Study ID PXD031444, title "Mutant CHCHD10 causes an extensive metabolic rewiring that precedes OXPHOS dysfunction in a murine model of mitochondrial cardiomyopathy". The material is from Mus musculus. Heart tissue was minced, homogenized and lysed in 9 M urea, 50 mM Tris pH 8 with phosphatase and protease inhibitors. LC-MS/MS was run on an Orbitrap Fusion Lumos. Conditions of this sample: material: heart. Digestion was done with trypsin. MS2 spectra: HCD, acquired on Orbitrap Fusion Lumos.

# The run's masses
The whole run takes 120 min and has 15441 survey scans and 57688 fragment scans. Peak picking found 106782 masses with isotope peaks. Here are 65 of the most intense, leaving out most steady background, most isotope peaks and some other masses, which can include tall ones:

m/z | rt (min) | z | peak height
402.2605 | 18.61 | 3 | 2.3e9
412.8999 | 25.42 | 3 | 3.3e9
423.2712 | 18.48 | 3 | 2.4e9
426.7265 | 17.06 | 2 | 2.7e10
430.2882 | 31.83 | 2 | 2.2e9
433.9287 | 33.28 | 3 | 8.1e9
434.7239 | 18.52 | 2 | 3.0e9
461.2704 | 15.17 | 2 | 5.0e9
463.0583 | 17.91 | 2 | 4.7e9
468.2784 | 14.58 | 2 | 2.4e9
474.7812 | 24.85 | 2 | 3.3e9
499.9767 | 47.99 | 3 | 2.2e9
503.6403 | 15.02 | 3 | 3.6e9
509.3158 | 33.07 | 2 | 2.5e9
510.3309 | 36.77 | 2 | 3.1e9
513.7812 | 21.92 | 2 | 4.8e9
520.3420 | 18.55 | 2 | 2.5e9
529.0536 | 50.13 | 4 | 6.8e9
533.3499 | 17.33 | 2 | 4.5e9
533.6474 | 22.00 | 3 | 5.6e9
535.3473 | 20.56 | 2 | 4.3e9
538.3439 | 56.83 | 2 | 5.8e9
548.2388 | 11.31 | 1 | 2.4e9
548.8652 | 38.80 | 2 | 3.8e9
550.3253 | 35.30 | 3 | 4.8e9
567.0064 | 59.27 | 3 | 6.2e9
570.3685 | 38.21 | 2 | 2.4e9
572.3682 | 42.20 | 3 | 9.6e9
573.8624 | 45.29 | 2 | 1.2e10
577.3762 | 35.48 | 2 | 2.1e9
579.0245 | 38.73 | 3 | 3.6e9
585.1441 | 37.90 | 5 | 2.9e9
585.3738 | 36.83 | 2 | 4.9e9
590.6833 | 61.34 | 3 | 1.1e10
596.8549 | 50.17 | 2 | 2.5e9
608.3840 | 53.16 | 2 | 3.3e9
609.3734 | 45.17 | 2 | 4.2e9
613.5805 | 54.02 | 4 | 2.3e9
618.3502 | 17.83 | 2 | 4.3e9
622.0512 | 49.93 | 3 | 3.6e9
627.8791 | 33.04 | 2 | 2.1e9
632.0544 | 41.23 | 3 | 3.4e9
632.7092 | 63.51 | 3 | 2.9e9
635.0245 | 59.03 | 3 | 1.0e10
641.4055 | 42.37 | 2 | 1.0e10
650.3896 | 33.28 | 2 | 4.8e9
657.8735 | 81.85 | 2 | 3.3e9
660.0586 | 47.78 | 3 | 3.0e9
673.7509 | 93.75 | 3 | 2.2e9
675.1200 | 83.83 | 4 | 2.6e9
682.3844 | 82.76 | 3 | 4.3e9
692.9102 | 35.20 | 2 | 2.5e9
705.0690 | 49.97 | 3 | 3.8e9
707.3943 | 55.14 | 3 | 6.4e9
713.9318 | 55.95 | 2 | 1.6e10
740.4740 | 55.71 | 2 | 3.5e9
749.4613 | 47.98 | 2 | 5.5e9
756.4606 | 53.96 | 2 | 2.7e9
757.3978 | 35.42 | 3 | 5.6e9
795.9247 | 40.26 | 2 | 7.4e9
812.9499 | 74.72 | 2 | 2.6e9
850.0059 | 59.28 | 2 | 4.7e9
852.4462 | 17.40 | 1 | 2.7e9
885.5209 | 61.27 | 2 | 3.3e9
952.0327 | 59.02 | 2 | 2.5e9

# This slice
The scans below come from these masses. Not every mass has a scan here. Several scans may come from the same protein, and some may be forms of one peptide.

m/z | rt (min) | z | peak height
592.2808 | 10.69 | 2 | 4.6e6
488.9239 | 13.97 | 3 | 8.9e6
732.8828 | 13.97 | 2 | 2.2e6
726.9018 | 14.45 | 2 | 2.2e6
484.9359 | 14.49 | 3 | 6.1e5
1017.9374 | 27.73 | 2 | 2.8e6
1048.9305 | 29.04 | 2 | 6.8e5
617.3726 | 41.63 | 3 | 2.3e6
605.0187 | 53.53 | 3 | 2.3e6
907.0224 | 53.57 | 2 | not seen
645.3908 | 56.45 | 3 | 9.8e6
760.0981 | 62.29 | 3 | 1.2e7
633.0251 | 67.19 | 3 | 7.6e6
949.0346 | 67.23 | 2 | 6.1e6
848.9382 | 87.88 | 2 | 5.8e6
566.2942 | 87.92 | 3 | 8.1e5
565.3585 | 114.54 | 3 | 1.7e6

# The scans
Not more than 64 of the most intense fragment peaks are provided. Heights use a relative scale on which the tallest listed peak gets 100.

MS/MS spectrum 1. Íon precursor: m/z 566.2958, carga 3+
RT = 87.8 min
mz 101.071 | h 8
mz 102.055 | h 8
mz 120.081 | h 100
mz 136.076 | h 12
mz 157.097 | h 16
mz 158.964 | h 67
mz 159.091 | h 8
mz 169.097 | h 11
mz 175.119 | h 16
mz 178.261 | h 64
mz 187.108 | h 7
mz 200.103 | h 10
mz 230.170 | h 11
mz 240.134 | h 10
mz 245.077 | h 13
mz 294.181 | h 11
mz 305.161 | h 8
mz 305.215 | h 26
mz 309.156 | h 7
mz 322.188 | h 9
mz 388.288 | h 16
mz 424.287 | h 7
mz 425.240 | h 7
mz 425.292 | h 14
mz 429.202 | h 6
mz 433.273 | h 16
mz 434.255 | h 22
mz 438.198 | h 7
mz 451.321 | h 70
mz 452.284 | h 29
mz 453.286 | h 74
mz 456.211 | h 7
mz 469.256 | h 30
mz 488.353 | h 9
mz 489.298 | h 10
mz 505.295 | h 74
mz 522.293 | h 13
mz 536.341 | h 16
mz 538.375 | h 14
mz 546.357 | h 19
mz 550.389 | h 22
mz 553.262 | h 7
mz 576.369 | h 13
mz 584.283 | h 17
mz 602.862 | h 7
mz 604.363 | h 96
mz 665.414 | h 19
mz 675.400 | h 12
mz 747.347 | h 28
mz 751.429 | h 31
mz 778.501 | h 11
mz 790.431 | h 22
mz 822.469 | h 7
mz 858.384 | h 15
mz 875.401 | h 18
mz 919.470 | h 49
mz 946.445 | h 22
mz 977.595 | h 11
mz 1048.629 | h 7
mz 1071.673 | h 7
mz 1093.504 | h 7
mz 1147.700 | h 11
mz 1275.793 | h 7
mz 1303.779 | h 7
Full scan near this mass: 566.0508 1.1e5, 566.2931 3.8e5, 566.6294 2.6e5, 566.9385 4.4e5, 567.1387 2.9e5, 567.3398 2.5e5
Labelled peaks: 101.071 Imm-Q, 102.055 Imm-E, 120.081 Imm-F, 136.076 Imm-Y, 175.119 y(1), 200.103 AQ internal, 305.161 y(2)-17, 305.215 intact tag, 322.188 y(2), 429.202 y(6)-18^2+, 434.255 b(1), 469.256 y(3), 505.295 b(2), 576.369 a(3), 584.283 y(4), 604.363 b(3), 747.347 y(5), 751.429 b(4), 822.469 b(5), 858.384 y(6)-17, 875.401 y(6), 946.445 y(7), 1093.504 y(8)
What it could be:
- (+304.21)-EAVFAQYDFFR [99%]

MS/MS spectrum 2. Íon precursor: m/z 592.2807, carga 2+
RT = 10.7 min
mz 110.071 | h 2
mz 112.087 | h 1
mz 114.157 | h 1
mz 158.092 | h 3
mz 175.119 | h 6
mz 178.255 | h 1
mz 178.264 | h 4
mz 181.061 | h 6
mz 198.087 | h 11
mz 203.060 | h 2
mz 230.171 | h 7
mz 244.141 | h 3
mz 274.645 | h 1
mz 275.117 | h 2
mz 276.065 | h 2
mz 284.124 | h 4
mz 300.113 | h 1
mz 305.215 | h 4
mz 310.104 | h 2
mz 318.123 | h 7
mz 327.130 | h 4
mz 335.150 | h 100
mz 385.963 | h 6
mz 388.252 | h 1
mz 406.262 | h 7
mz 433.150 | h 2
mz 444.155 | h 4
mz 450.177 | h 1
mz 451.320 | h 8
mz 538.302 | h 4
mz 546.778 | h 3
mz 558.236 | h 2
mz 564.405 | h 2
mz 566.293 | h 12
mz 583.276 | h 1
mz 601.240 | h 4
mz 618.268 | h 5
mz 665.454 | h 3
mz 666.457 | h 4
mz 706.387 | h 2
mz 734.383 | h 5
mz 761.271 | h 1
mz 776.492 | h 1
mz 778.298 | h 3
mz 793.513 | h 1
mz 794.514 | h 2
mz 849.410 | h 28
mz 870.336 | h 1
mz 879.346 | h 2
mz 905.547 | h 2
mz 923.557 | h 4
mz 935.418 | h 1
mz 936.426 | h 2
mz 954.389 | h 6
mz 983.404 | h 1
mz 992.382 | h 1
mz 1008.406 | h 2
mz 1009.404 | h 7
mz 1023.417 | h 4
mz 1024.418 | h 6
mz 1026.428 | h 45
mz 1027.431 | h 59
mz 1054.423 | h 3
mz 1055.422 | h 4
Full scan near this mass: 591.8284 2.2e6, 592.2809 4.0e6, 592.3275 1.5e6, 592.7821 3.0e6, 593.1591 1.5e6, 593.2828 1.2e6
Labelled peaks: 112.087 Imm-R-17, 158.092 y(1)-17, 175.119 y(1), 276.065 DC(+57.02) internal, 284.124 PAD internal, 305.215 intact tag, 318.123 y(2)-17, 335.150 y(2), 406.262 b(1), 433.150 y(3)-17, 444.155 C(+57.02)PAD internal, 450.177 y(3), 538.302 a(2), 566.293 b(2), 583.276 parent-18^2+, 601.240 y(5)-17, 618.268 y(5), 706.387 a(4), 734.383 b(4), 761.271 y(6)-17, 778.298 y(6), 849.410 b(5)
What it could be:
- (+304.21)-TC(+57.02)PADC(+57.02)R [99%]

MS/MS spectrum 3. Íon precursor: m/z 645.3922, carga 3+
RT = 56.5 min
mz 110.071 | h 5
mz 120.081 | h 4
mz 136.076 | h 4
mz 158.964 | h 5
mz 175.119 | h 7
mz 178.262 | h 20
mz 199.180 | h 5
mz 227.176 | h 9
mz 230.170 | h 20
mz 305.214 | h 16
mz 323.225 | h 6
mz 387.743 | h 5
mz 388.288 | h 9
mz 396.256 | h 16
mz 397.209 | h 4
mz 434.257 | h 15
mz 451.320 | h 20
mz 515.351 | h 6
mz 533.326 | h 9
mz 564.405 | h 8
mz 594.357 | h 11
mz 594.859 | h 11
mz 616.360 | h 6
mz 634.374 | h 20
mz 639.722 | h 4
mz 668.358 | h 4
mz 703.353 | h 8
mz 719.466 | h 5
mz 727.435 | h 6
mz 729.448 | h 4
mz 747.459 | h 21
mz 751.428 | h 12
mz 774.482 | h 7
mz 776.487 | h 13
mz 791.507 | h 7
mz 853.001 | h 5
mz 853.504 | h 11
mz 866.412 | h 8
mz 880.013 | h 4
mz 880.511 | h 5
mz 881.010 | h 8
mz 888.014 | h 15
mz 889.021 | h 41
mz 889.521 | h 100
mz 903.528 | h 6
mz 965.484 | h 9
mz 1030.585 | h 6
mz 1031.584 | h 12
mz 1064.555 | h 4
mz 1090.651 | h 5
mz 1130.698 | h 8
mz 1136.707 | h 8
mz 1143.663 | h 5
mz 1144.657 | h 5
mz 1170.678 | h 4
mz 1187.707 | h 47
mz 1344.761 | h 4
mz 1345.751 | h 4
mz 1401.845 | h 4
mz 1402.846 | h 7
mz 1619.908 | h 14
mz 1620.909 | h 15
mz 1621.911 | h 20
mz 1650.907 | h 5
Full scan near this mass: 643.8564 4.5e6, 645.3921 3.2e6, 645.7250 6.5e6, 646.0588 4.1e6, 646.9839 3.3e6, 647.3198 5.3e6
Labelled peaks: 305.214 intact tag, 387.743 y(4)-17^2+, 396.256 y(4)^2+, 397.209 PGLE internal, 434.257 b(1), 451.320 y(1), 533.326 b(2), 594.357 y(8)^2+, 594.859 y(8)^2+ iso1, 616.360 b(3)-18, 634.374 b(3), 639.722 parent-17^3+, 719.466 a(4), 729.448 b(4)-18, 747.459 b(4), 774.482 y(4)-17, 791.507 y(4), 903.528 y(5)-17, 1090.651 y(7), 1143.663 b(8), 1144.657 b(8) iso1, 1170.678 y(8)-17, 1187.707 y(8), 1401.845 y(10), 1402.846 y(10) iso1
What it could be:
- (+304.21)-EVTIPGLEPSRK(+304.21) [99%]

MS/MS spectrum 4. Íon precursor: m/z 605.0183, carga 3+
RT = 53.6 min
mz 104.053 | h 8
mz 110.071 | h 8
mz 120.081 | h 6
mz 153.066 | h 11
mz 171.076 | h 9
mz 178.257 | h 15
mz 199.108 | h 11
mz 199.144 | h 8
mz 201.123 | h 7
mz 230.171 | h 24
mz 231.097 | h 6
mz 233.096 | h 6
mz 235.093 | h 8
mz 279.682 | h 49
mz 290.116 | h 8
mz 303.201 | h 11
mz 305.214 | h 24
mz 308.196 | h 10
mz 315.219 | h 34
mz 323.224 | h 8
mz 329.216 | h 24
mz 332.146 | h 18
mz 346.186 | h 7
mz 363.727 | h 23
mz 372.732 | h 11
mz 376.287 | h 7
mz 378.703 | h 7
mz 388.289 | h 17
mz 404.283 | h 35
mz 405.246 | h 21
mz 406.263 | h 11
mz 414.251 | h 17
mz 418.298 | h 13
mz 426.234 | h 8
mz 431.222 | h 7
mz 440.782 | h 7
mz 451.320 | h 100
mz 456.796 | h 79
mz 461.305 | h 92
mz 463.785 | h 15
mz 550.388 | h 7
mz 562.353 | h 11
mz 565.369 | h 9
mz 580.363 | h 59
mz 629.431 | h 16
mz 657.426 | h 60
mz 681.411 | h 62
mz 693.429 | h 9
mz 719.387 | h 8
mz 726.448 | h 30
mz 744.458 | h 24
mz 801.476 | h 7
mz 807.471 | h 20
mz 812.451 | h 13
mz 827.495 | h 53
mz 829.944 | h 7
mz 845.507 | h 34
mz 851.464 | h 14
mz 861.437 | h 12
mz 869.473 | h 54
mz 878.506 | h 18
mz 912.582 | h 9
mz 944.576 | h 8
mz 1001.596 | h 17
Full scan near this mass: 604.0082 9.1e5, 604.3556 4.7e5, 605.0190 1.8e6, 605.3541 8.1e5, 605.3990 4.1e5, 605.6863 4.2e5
Labelled peaks: 104.053 Imm-M, 201.123 TV internal, 231.097 TE internal, 233.096 MT internal, 290.116 GMT internal, 305.214 intact tag, 376.287 a(1), 404.283 b(1), 426.234 y(5)-18^2+, 451.320 y(1), 461.305 b(2), 562.353 y(2)-18, 580.363 y(2), 629.431 a(4), 657.426 b(4), 681.411 y(3), 726.448 b(5)-18, 744.458 b(5), 812.451 y(4), 827.495 b(6)-18, 845.507 b(6), 851.464 y(5)-18, 869.473 y(5), 944.576 b(7), 1001.596 b(8)
What it could be:
- (+304.21)-VGPVSTVGMTEK(+304.21) [99%]

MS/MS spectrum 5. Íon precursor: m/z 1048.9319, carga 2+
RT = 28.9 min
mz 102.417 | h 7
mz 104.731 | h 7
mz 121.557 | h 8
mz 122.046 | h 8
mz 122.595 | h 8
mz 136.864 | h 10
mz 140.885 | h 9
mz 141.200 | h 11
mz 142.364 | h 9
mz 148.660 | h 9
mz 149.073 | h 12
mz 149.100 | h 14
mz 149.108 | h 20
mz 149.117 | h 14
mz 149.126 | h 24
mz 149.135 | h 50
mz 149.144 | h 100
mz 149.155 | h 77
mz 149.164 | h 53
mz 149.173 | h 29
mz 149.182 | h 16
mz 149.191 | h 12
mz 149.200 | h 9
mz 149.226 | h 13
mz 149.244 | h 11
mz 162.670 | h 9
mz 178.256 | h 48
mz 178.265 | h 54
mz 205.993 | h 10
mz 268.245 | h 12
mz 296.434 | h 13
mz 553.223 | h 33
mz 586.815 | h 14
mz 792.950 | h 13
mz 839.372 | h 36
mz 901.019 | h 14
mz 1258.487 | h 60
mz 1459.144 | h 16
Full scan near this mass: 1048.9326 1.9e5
Labelled peaks: 553.223 y(4), 839.372 b(4), 1258.487 y(11)
What it could be:
- (+304.21)-C(+57.02)VC(+57.02)DPGYSGEDC(+57.02)SMR [60%]

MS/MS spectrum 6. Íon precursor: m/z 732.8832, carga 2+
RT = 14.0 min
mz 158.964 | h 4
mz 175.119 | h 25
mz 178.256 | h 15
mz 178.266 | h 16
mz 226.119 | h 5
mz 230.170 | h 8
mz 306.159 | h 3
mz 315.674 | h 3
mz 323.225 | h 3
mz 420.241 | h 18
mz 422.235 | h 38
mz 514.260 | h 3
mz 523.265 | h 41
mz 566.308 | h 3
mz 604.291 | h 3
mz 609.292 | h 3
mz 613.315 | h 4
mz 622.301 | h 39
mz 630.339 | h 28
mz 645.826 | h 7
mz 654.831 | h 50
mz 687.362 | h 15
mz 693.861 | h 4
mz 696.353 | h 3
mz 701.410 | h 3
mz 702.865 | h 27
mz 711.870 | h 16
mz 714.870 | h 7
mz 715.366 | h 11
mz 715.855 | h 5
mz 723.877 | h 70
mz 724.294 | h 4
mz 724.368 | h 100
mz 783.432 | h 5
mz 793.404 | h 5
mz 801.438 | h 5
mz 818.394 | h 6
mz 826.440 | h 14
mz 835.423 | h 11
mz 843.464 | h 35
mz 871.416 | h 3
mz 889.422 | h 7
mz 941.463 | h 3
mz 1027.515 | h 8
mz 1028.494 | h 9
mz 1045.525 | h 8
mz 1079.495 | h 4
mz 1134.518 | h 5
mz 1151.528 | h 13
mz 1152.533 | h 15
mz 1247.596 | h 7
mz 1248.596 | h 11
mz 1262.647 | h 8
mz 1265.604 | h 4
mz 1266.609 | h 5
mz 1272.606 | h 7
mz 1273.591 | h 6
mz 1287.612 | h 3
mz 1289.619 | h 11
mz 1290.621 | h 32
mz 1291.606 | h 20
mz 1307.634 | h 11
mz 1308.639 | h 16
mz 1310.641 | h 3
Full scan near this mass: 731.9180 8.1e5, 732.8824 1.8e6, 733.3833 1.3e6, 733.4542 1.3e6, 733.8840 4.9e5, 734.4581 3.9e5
Labelled peaks: 175.119 y(1), 226.119 PQ internal, 306.159 y(2), 315.674 y(5)^2+, 420.241 b(1), 422.235 y(7)^2+, 514.260 y(9)-18^2+, 523.265 y(9)^2+, 604.291 b(3)-18, 613.315 y(5)-17, 622.301 b(3), 630.339 y(5), 645.826 b(9)^2+, 723.877 parent-18^2+, 724.368 parent-17^2+, 818.394 b(5)-17, 826.440 y(7)-17, 835.423 b(5), 843.464 y(7), 941.463 y(8)-17, 1027.515 y(9)-18, 1028.494 y(9)-17, 1045.525 y(9)
What it could be:
- (+304.21)-DSDGRPQVMR [99%]

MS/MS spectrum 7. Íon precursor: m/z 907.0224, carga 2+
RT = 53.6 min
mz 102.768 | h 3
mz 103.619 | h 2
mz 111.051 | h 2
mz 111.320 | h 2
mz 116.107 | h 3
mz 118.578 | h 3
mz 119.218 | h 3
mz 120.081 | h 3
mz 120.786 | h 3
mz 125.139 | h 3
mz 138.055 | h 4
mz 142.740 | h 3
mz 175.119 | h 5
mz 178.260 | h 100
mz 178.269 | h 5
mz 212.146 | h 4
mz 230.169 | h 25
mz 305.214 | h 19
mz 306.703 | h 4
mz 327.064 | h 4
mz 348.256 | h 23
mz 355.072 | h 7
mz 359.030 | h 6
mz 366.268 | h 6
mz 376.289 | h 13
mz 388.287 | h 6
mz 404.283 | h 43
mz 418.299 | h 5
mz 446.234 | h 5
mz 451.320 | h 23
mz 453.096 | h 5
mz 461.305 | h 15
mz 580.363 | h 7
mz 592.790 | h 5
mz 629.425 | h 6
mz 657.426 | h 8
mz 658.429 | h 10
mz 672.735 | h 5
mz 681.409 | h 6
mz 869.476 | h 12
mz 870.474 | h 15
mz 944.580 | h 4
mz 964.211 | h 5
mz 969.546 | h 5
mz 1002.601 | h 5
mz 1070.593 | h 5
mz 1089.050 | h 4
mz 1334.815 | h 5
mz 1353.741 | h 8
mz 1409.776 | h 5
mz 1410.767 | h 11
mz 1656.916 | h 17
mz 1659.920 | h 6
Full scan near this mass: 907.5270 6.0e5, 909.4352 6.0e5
Same neutral mass as scan 4, in a different charge state and at about the same time. The peaks in common include scan 4's b(1), b(2), b(4), b(7), y(1), y(2), y(3) and y(5).
Labelled peaks: 305.214 intact tag, 376.289 a(1), 404.283 b(1), 451.320 y(1), 461.305 b(2), 580.363 y(2), 657.426 b(4), 681.409 y(3), 869.476 y(5), 944.580 b(7), 1409.776 y(11)
What it could be:
- (+304.21)-VGPVSTVGMTEK(+304.21) [99%]

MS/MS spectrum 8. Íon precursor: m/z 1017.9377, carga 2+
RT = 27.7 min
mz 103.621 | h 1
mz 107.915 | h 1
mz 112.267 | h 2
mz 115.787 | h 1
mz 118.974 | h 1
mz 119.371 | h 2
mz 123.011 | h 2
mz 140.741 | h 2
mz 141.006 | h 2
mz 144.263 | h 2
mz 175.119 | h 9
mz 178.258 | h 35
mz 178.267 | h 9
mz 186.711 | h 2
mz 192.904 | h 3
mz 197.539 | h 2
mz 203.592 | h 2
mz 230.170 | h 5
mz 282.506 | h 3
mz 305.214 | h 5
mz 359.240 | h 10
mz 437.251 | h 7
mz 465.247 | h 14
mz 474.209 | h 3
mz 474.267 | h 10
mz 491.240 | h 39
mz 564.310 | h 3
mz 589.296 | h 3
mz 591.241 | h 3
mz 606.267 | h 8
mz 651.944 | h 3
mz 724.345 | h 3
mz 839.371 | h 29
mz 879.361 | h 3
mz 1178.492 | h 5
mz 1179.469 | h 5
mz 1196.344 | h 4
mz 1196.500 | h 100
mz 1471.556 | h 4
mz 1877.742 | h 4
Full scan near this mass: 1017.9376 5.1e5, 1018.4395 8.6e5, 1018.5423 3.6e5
Labelled peaks: 175.119 y(1), 305.214 intact tag, 437.251 a(1), 465.247 b(1), 474.209 y(4)-17, 491.240 y(4), 564.310 b(2), 591.241 PGYSGE internal, 606.267 y(5), 724.345 b(3), 839.371 b(4), 879.361 y(8), 1178.492 y(11)-18, 1179.469 y(11)-17, 1196.500 y(11), 1471.556 y(13)
What it could be:
- (+304.21)-C(+57.02)VC(+57.02)DPGYSGEDC(+57.02)GVR [99%]

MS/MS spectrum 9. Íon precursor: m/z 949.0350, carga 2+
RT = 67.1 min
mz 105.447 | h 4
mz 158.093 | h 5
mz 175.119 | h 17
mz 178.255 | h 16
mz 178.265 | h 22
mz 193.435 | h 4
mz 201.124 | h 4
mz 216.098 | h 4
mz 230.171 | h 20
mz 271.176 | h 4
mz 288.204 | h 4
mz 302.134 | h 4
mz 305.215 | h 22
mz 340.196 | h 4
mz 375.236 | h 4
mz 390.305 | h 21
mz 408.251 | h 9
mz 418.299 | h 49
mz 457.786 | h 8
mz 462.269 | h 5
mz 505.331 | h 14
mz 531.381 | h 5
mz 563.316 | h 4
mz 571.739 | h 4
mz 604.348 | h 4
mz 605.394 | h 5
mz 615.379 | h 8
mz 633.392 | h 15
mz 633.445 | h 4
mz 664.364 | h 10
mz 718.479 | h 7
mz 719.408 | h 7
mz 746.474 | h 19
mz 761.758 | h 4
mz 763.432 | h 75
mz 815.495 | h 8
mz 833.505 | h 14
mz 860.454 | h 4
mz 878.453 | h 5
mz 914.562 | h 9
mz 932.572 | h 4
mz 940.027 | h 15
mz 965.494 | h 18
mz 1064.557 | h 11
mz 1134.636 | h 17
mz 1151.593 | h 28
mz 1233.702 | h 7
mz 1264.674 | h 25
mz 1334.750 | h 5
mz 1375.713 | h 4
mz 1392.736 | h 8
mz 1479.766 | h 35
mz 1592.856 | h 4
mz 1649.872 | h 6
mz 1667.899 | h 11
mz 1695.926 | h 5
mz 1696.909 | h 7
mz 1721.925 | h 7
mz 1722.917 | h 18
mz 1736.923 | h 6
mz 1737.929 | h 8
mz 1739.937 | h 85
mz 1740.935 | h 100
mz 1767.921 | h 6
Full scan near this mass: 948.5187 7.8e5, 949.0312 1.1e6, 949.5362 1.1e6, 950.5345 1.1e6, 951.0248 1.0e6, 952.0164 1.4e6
Labelled peaks: 158.093 y(1)-17, 175.119 y(1), 201.124 LS internal, 216.098 SQ internal, 271.176 y(2)-17, 288.204 y(2), 302.134 VSD internal, 305.215 intact tag, 375.236 y(3), 390.305 a(1), 418.299 b(1), 462.269 y(4), 505.331 b(2), 563.316 y(5), 605.394 a(3), 615.379 b(3)-18, 633.392 b(3), 664.364 y(6), 718.479 a(4), 746.474 b(4), 763.432 y(7), 815.495 b(5)-18, 833.505 b(5), 860.454 y(8)-18, 878.453 y(8), 914.562 b(6)-18, 932.572 b(6), 940.027 parent-18^2+, 965.494 y(9), 1064.557 y(10), 1134.636 b(8), 1151.593 y(11), 1233.702 b(9), 1264.674 y(12), 1334.750 b(10), 1375.713 y(13)-17, 1392.736 y(13), 1479.766 y(14)
What it could be:
- (+304.21)-LSQLSVSDVTTSSLR [99%]

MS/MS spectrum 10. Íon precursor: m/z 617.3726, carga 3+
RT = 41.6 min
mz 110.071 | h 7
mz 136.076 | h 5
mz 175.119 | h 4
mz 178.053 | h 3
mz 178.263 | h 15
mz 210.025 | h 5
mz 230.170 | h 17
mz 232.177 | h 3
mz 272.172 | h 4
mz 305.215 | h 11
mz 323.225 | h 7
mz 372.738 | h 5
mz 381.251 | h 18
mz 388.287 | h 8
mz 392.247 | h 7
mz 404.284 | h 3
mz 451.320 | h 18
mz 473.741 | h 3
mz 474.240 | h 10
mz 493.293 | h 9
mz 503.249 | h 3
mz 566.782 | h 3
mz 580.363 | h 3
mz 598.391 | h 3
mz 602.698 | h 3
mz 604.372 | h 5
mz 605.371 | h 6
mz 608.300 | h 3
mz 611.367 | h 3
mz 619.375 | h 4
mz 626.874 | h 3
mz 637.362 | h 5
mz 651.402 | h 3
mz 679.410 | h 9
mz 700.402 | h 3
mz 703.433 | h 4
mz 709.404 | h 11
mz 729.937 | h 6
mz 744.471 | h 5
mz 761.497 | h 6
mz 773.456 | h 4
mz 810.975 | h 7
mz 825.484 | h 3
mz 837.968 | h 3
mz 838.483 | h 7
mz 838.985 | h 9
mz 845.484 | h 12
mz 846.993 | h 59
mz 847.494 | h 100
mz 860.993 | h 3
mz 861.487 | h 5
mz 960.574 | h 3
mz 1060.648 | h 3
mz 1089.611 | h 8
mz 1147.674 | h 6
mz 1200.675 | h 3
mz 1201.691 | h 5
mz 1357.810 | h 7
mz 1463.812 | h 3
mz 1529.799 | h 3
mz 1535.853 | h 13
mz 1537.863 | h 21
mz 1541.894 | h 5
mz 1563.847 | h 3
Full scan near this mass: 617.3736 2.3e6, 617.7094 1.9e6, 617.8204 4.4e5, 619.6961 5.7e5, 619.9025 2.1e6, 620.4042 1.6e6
Labelled peaks: 305.215 intact tag, 372.738 y(4)-17^2+, 381.251 y(4)^2+, 392.247 b(1), 451.320 y(1), 493.293 b(2), 611.367 parent-18^3+, 679.410 y(10)^2+, 700.402 b(11)^2+, 703.433 b(4), 729.937 y(11)^2+, 744.471 y(4)-17, 761.497 y(4), 847.494 b(6), 960.574 b(7), 1060.648 y(7), 1089.611 b(8), 1147.674 y(8), 1357.810 y(10)
What it could be:
- (+304.21)-STPISGLEPGRK(+304.21) [99%]

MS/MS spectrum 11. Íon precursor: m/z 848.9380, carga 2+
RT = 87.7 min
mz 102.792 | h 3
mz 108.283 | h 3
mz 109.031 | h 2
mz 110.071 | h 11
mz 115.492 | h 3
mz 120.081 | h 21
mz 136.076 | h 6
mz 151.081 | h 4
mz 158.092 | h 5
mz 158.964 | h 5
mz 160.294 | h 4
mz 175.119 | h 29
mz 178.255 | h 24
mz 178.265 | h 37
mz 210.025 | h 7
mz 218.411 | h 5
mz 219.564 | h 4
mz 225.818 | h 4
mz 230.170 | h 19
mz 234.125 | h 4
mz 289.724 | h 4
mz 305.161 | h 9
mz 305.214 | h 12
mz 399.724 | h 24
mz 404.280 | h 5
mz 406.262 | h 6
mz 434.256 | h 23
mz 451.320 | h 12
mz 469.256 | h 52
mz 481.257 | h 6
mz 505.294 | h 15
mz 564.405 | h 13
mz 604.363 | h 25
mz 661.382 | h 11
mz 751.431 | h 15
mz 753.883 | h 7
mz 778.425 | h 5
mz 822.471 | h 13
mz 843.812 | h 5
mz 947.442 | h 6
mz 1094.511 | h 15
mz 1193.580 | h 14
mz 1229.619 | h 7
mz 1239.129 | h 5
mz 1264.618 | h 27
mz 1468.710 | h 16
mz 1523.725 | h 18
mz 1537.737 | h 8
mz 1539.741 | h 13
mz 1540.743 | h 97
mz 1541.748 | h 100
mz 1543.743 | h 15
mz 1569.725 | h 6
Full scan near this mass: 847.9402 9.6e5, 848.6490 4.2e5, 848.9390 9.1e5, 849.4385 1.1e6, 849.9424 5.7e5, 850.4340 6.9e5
The same neutral mass as scan 1, in a different charge state and at about the same time. Shared peaks include scan 1's b(1), b(2), b(3), b(4), b(5), y(1) and y(3).
Labelled peaks: 120.081 Imm-F, 136.076 Imm-Y, 158.092 y(1)-17, 175.119 y(1), 305.161 y(2)-17, 305.214 intact tag, 406.262 a(1), 434.256 b(1), 469.256 y(3), 505.294 b(2), 604.363 b(3), 751.431 b(4), 822.471 b(5)
What it could be:
- (+304.21)-EAVFAQYDFFR [99%]

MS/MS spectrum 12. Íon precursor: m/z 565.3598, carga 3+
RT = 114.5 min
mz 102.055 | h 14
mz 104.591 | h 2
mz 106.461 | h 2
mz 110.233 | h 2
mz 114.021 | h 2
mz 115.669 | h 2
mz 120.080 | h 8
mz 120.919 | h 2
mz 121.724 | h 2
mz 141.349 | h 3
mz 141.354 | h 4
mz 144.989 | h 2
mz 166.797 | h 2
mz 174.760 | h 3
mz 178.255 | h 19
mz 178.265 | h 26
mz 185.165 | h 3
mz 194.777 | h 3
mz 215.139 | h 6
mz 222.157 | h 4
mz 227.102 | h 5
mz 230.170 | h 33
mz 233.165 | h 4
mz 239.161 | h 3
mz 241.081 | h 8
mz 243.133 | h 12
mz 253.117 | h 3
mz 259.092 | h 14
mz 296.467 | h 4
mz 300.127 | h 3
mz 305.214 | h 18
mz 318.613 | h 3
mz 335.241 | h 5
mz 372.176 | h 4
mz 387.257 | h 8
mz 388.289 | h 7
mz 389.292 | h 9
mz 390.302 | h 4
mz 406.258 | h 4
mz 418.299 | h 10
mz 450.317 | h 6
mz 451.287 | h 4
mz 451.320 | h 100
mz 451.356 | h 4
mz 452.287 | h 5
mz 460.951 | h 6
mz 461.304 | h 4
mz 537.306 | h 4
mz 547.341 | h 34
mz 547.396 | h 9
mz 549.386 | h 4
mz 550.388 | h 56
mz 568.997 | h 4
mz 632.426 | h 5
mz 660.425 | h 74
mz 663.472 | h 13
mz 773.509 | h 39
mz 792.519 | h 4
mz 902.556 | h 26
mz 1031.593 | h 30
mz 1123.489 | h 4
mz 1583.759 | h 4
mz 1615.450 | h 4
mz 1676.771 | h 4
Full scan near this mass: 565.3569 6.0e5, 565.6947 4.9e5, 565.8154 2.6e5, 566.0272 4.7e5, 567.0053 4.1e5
Labelled peaks: 102.055 Imm-E, 215.139 EI-28 internal, 241.081 EE-18 internal, 243.133 EI internal, 259.092 EE internal, 305.214 intact tag, 372.176 LEE internal, 390.302 a(1), 418.299 b(1), 451.320 y(1), 547.341 b(2), 550.388 y(2), 632.426 a(3), 660.425 b(3), 663.472 y(3), 773.509 b(4), 792.519 y(4), 902.556 b(5), 1031.593 b(6)
What it could be:
- (+304.21)-LEILEELVK(+304.21) [99%]

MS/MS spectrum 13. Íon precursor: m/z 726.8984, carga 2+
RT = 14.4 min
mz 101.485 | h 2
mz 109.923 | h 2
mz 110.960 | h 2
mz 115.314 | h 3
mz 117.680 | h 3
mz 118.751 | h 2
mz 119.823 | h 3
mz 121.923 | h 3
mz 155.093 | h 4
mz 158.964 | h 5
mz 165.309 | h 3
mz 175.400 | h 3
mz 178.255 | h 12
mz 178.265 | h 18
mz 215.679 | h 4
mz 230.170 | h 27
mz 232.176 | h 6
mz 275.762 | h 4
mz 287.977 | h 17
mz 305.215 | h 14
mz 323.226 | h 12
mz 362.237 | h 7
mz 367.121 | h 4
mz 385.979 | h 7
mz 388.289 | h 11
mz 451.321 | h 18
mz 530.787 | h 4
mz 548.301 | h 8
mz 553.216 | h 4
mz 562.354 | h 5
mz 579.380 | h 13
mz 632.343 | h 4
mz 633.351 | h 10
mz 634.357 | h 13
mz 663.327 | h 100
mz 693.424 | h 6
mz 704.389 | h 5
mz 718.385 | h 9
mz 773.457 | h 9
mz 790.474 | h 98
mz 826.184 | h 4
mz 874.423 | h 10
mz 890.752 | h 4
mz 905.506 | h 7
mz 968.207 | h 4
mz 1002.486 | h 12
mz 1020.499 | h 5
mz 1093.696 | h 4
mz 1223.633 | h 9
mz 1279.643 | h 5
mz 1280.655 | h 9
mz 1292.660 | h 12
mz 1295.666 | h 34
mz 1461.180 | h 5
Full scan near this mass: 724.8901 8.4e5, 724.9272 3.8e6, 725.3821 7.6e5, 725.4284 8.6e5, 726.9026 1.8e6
Labelled peaks: 305.215 intact tag, 362.237 b(1), 451.321 y(1), 548.301 b(3), 562.354 y(2)-17, 579.380 y(2), 663.327 b(4), 693.424 y(3), 718.385 parent-17^2+, 773.457 y(4)-17, 790.474 y(4), 874.423 b(6), 905.506 y(5), 1002.486 b(7)
What it could be:
- (+304.21)-GGEDPNQK(+304.21) [99%]

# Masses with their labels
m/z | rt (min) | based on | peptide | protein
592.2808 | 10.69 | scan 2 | (+304.21)-TC(+57.02)PADC(+57.02)R | Tnxb
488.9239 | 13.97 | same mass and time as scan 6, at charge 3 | (+304.21)-DSDGRPQVMR | Tnxb
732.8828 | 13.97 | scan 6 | (+304.21)-DSDGRPQVMR | Tnxb
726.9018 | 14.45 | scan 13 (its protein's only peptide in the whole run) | (+304.21)-GGEDPNQK(+304.21) | Cul2 (rests on one peptide)
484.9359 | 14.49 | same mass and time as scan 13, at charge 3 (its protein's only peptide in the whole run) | (+304.21)-GGEDPNQK(+304.21) | Cul2 (rests on one peptide)
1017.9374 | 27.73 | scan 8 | (+304.21)-C(+57.02)VC(+57.02)DPGYSGEDC(+57.02)GVR | Tnxb
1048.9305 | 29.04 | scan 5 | (+304.21)-C(+57.02)VC(+57.02)DPGYSGEDC(+57.02)SMR (uncertain) | Tnxb, if the peptide is right
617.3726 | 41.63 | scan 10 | (+304.21)-STPISGLEPGRK(+304.21) | Tnxb
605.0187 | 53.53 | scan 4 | (+304.21)-VGPVSTVGMTEK(+304.21) | Tnxb
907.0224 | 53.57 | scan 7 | (+304.21)-VGPVSTVGMTEK(+304.21) | Tnxb
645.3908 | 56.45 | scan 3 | (+304.21)-EVTIPGLEPSRK(+304.21) | Tnxb
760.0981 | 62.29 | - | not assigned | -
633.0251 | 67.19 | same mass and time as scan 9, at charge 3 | (+304.21)-LSQLSVSDVTTSSLR | Tnxb
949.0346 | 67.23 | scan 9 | (+304.21)-LSQLSVSDVTTSSLR | Tnxb
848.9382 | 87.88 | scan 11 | (+304.21)-EAVFAQYDFFR | Tnxb
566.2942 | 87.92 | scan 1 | (+304.21)-EAVFAQYDFFR | Tnxb
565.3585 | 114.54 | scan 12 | (+304.21)-LEILEELVK(+304.21) | Tnxb

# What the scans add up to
- Scans 1, 2, 3, 4, 6, 7, 8, 9, 10, 11 and 12: 9 peptides of Tenascin XB (Tnxb, A0A5F8MPH8). These scans cover residues 96-104, 251-265, 607-613, 1342-1353, 1952-1963, 2453-2462, 3144-3155, 3770-3784 and 4239-4249 of its 4356 residues. Scan 5 may belong here too.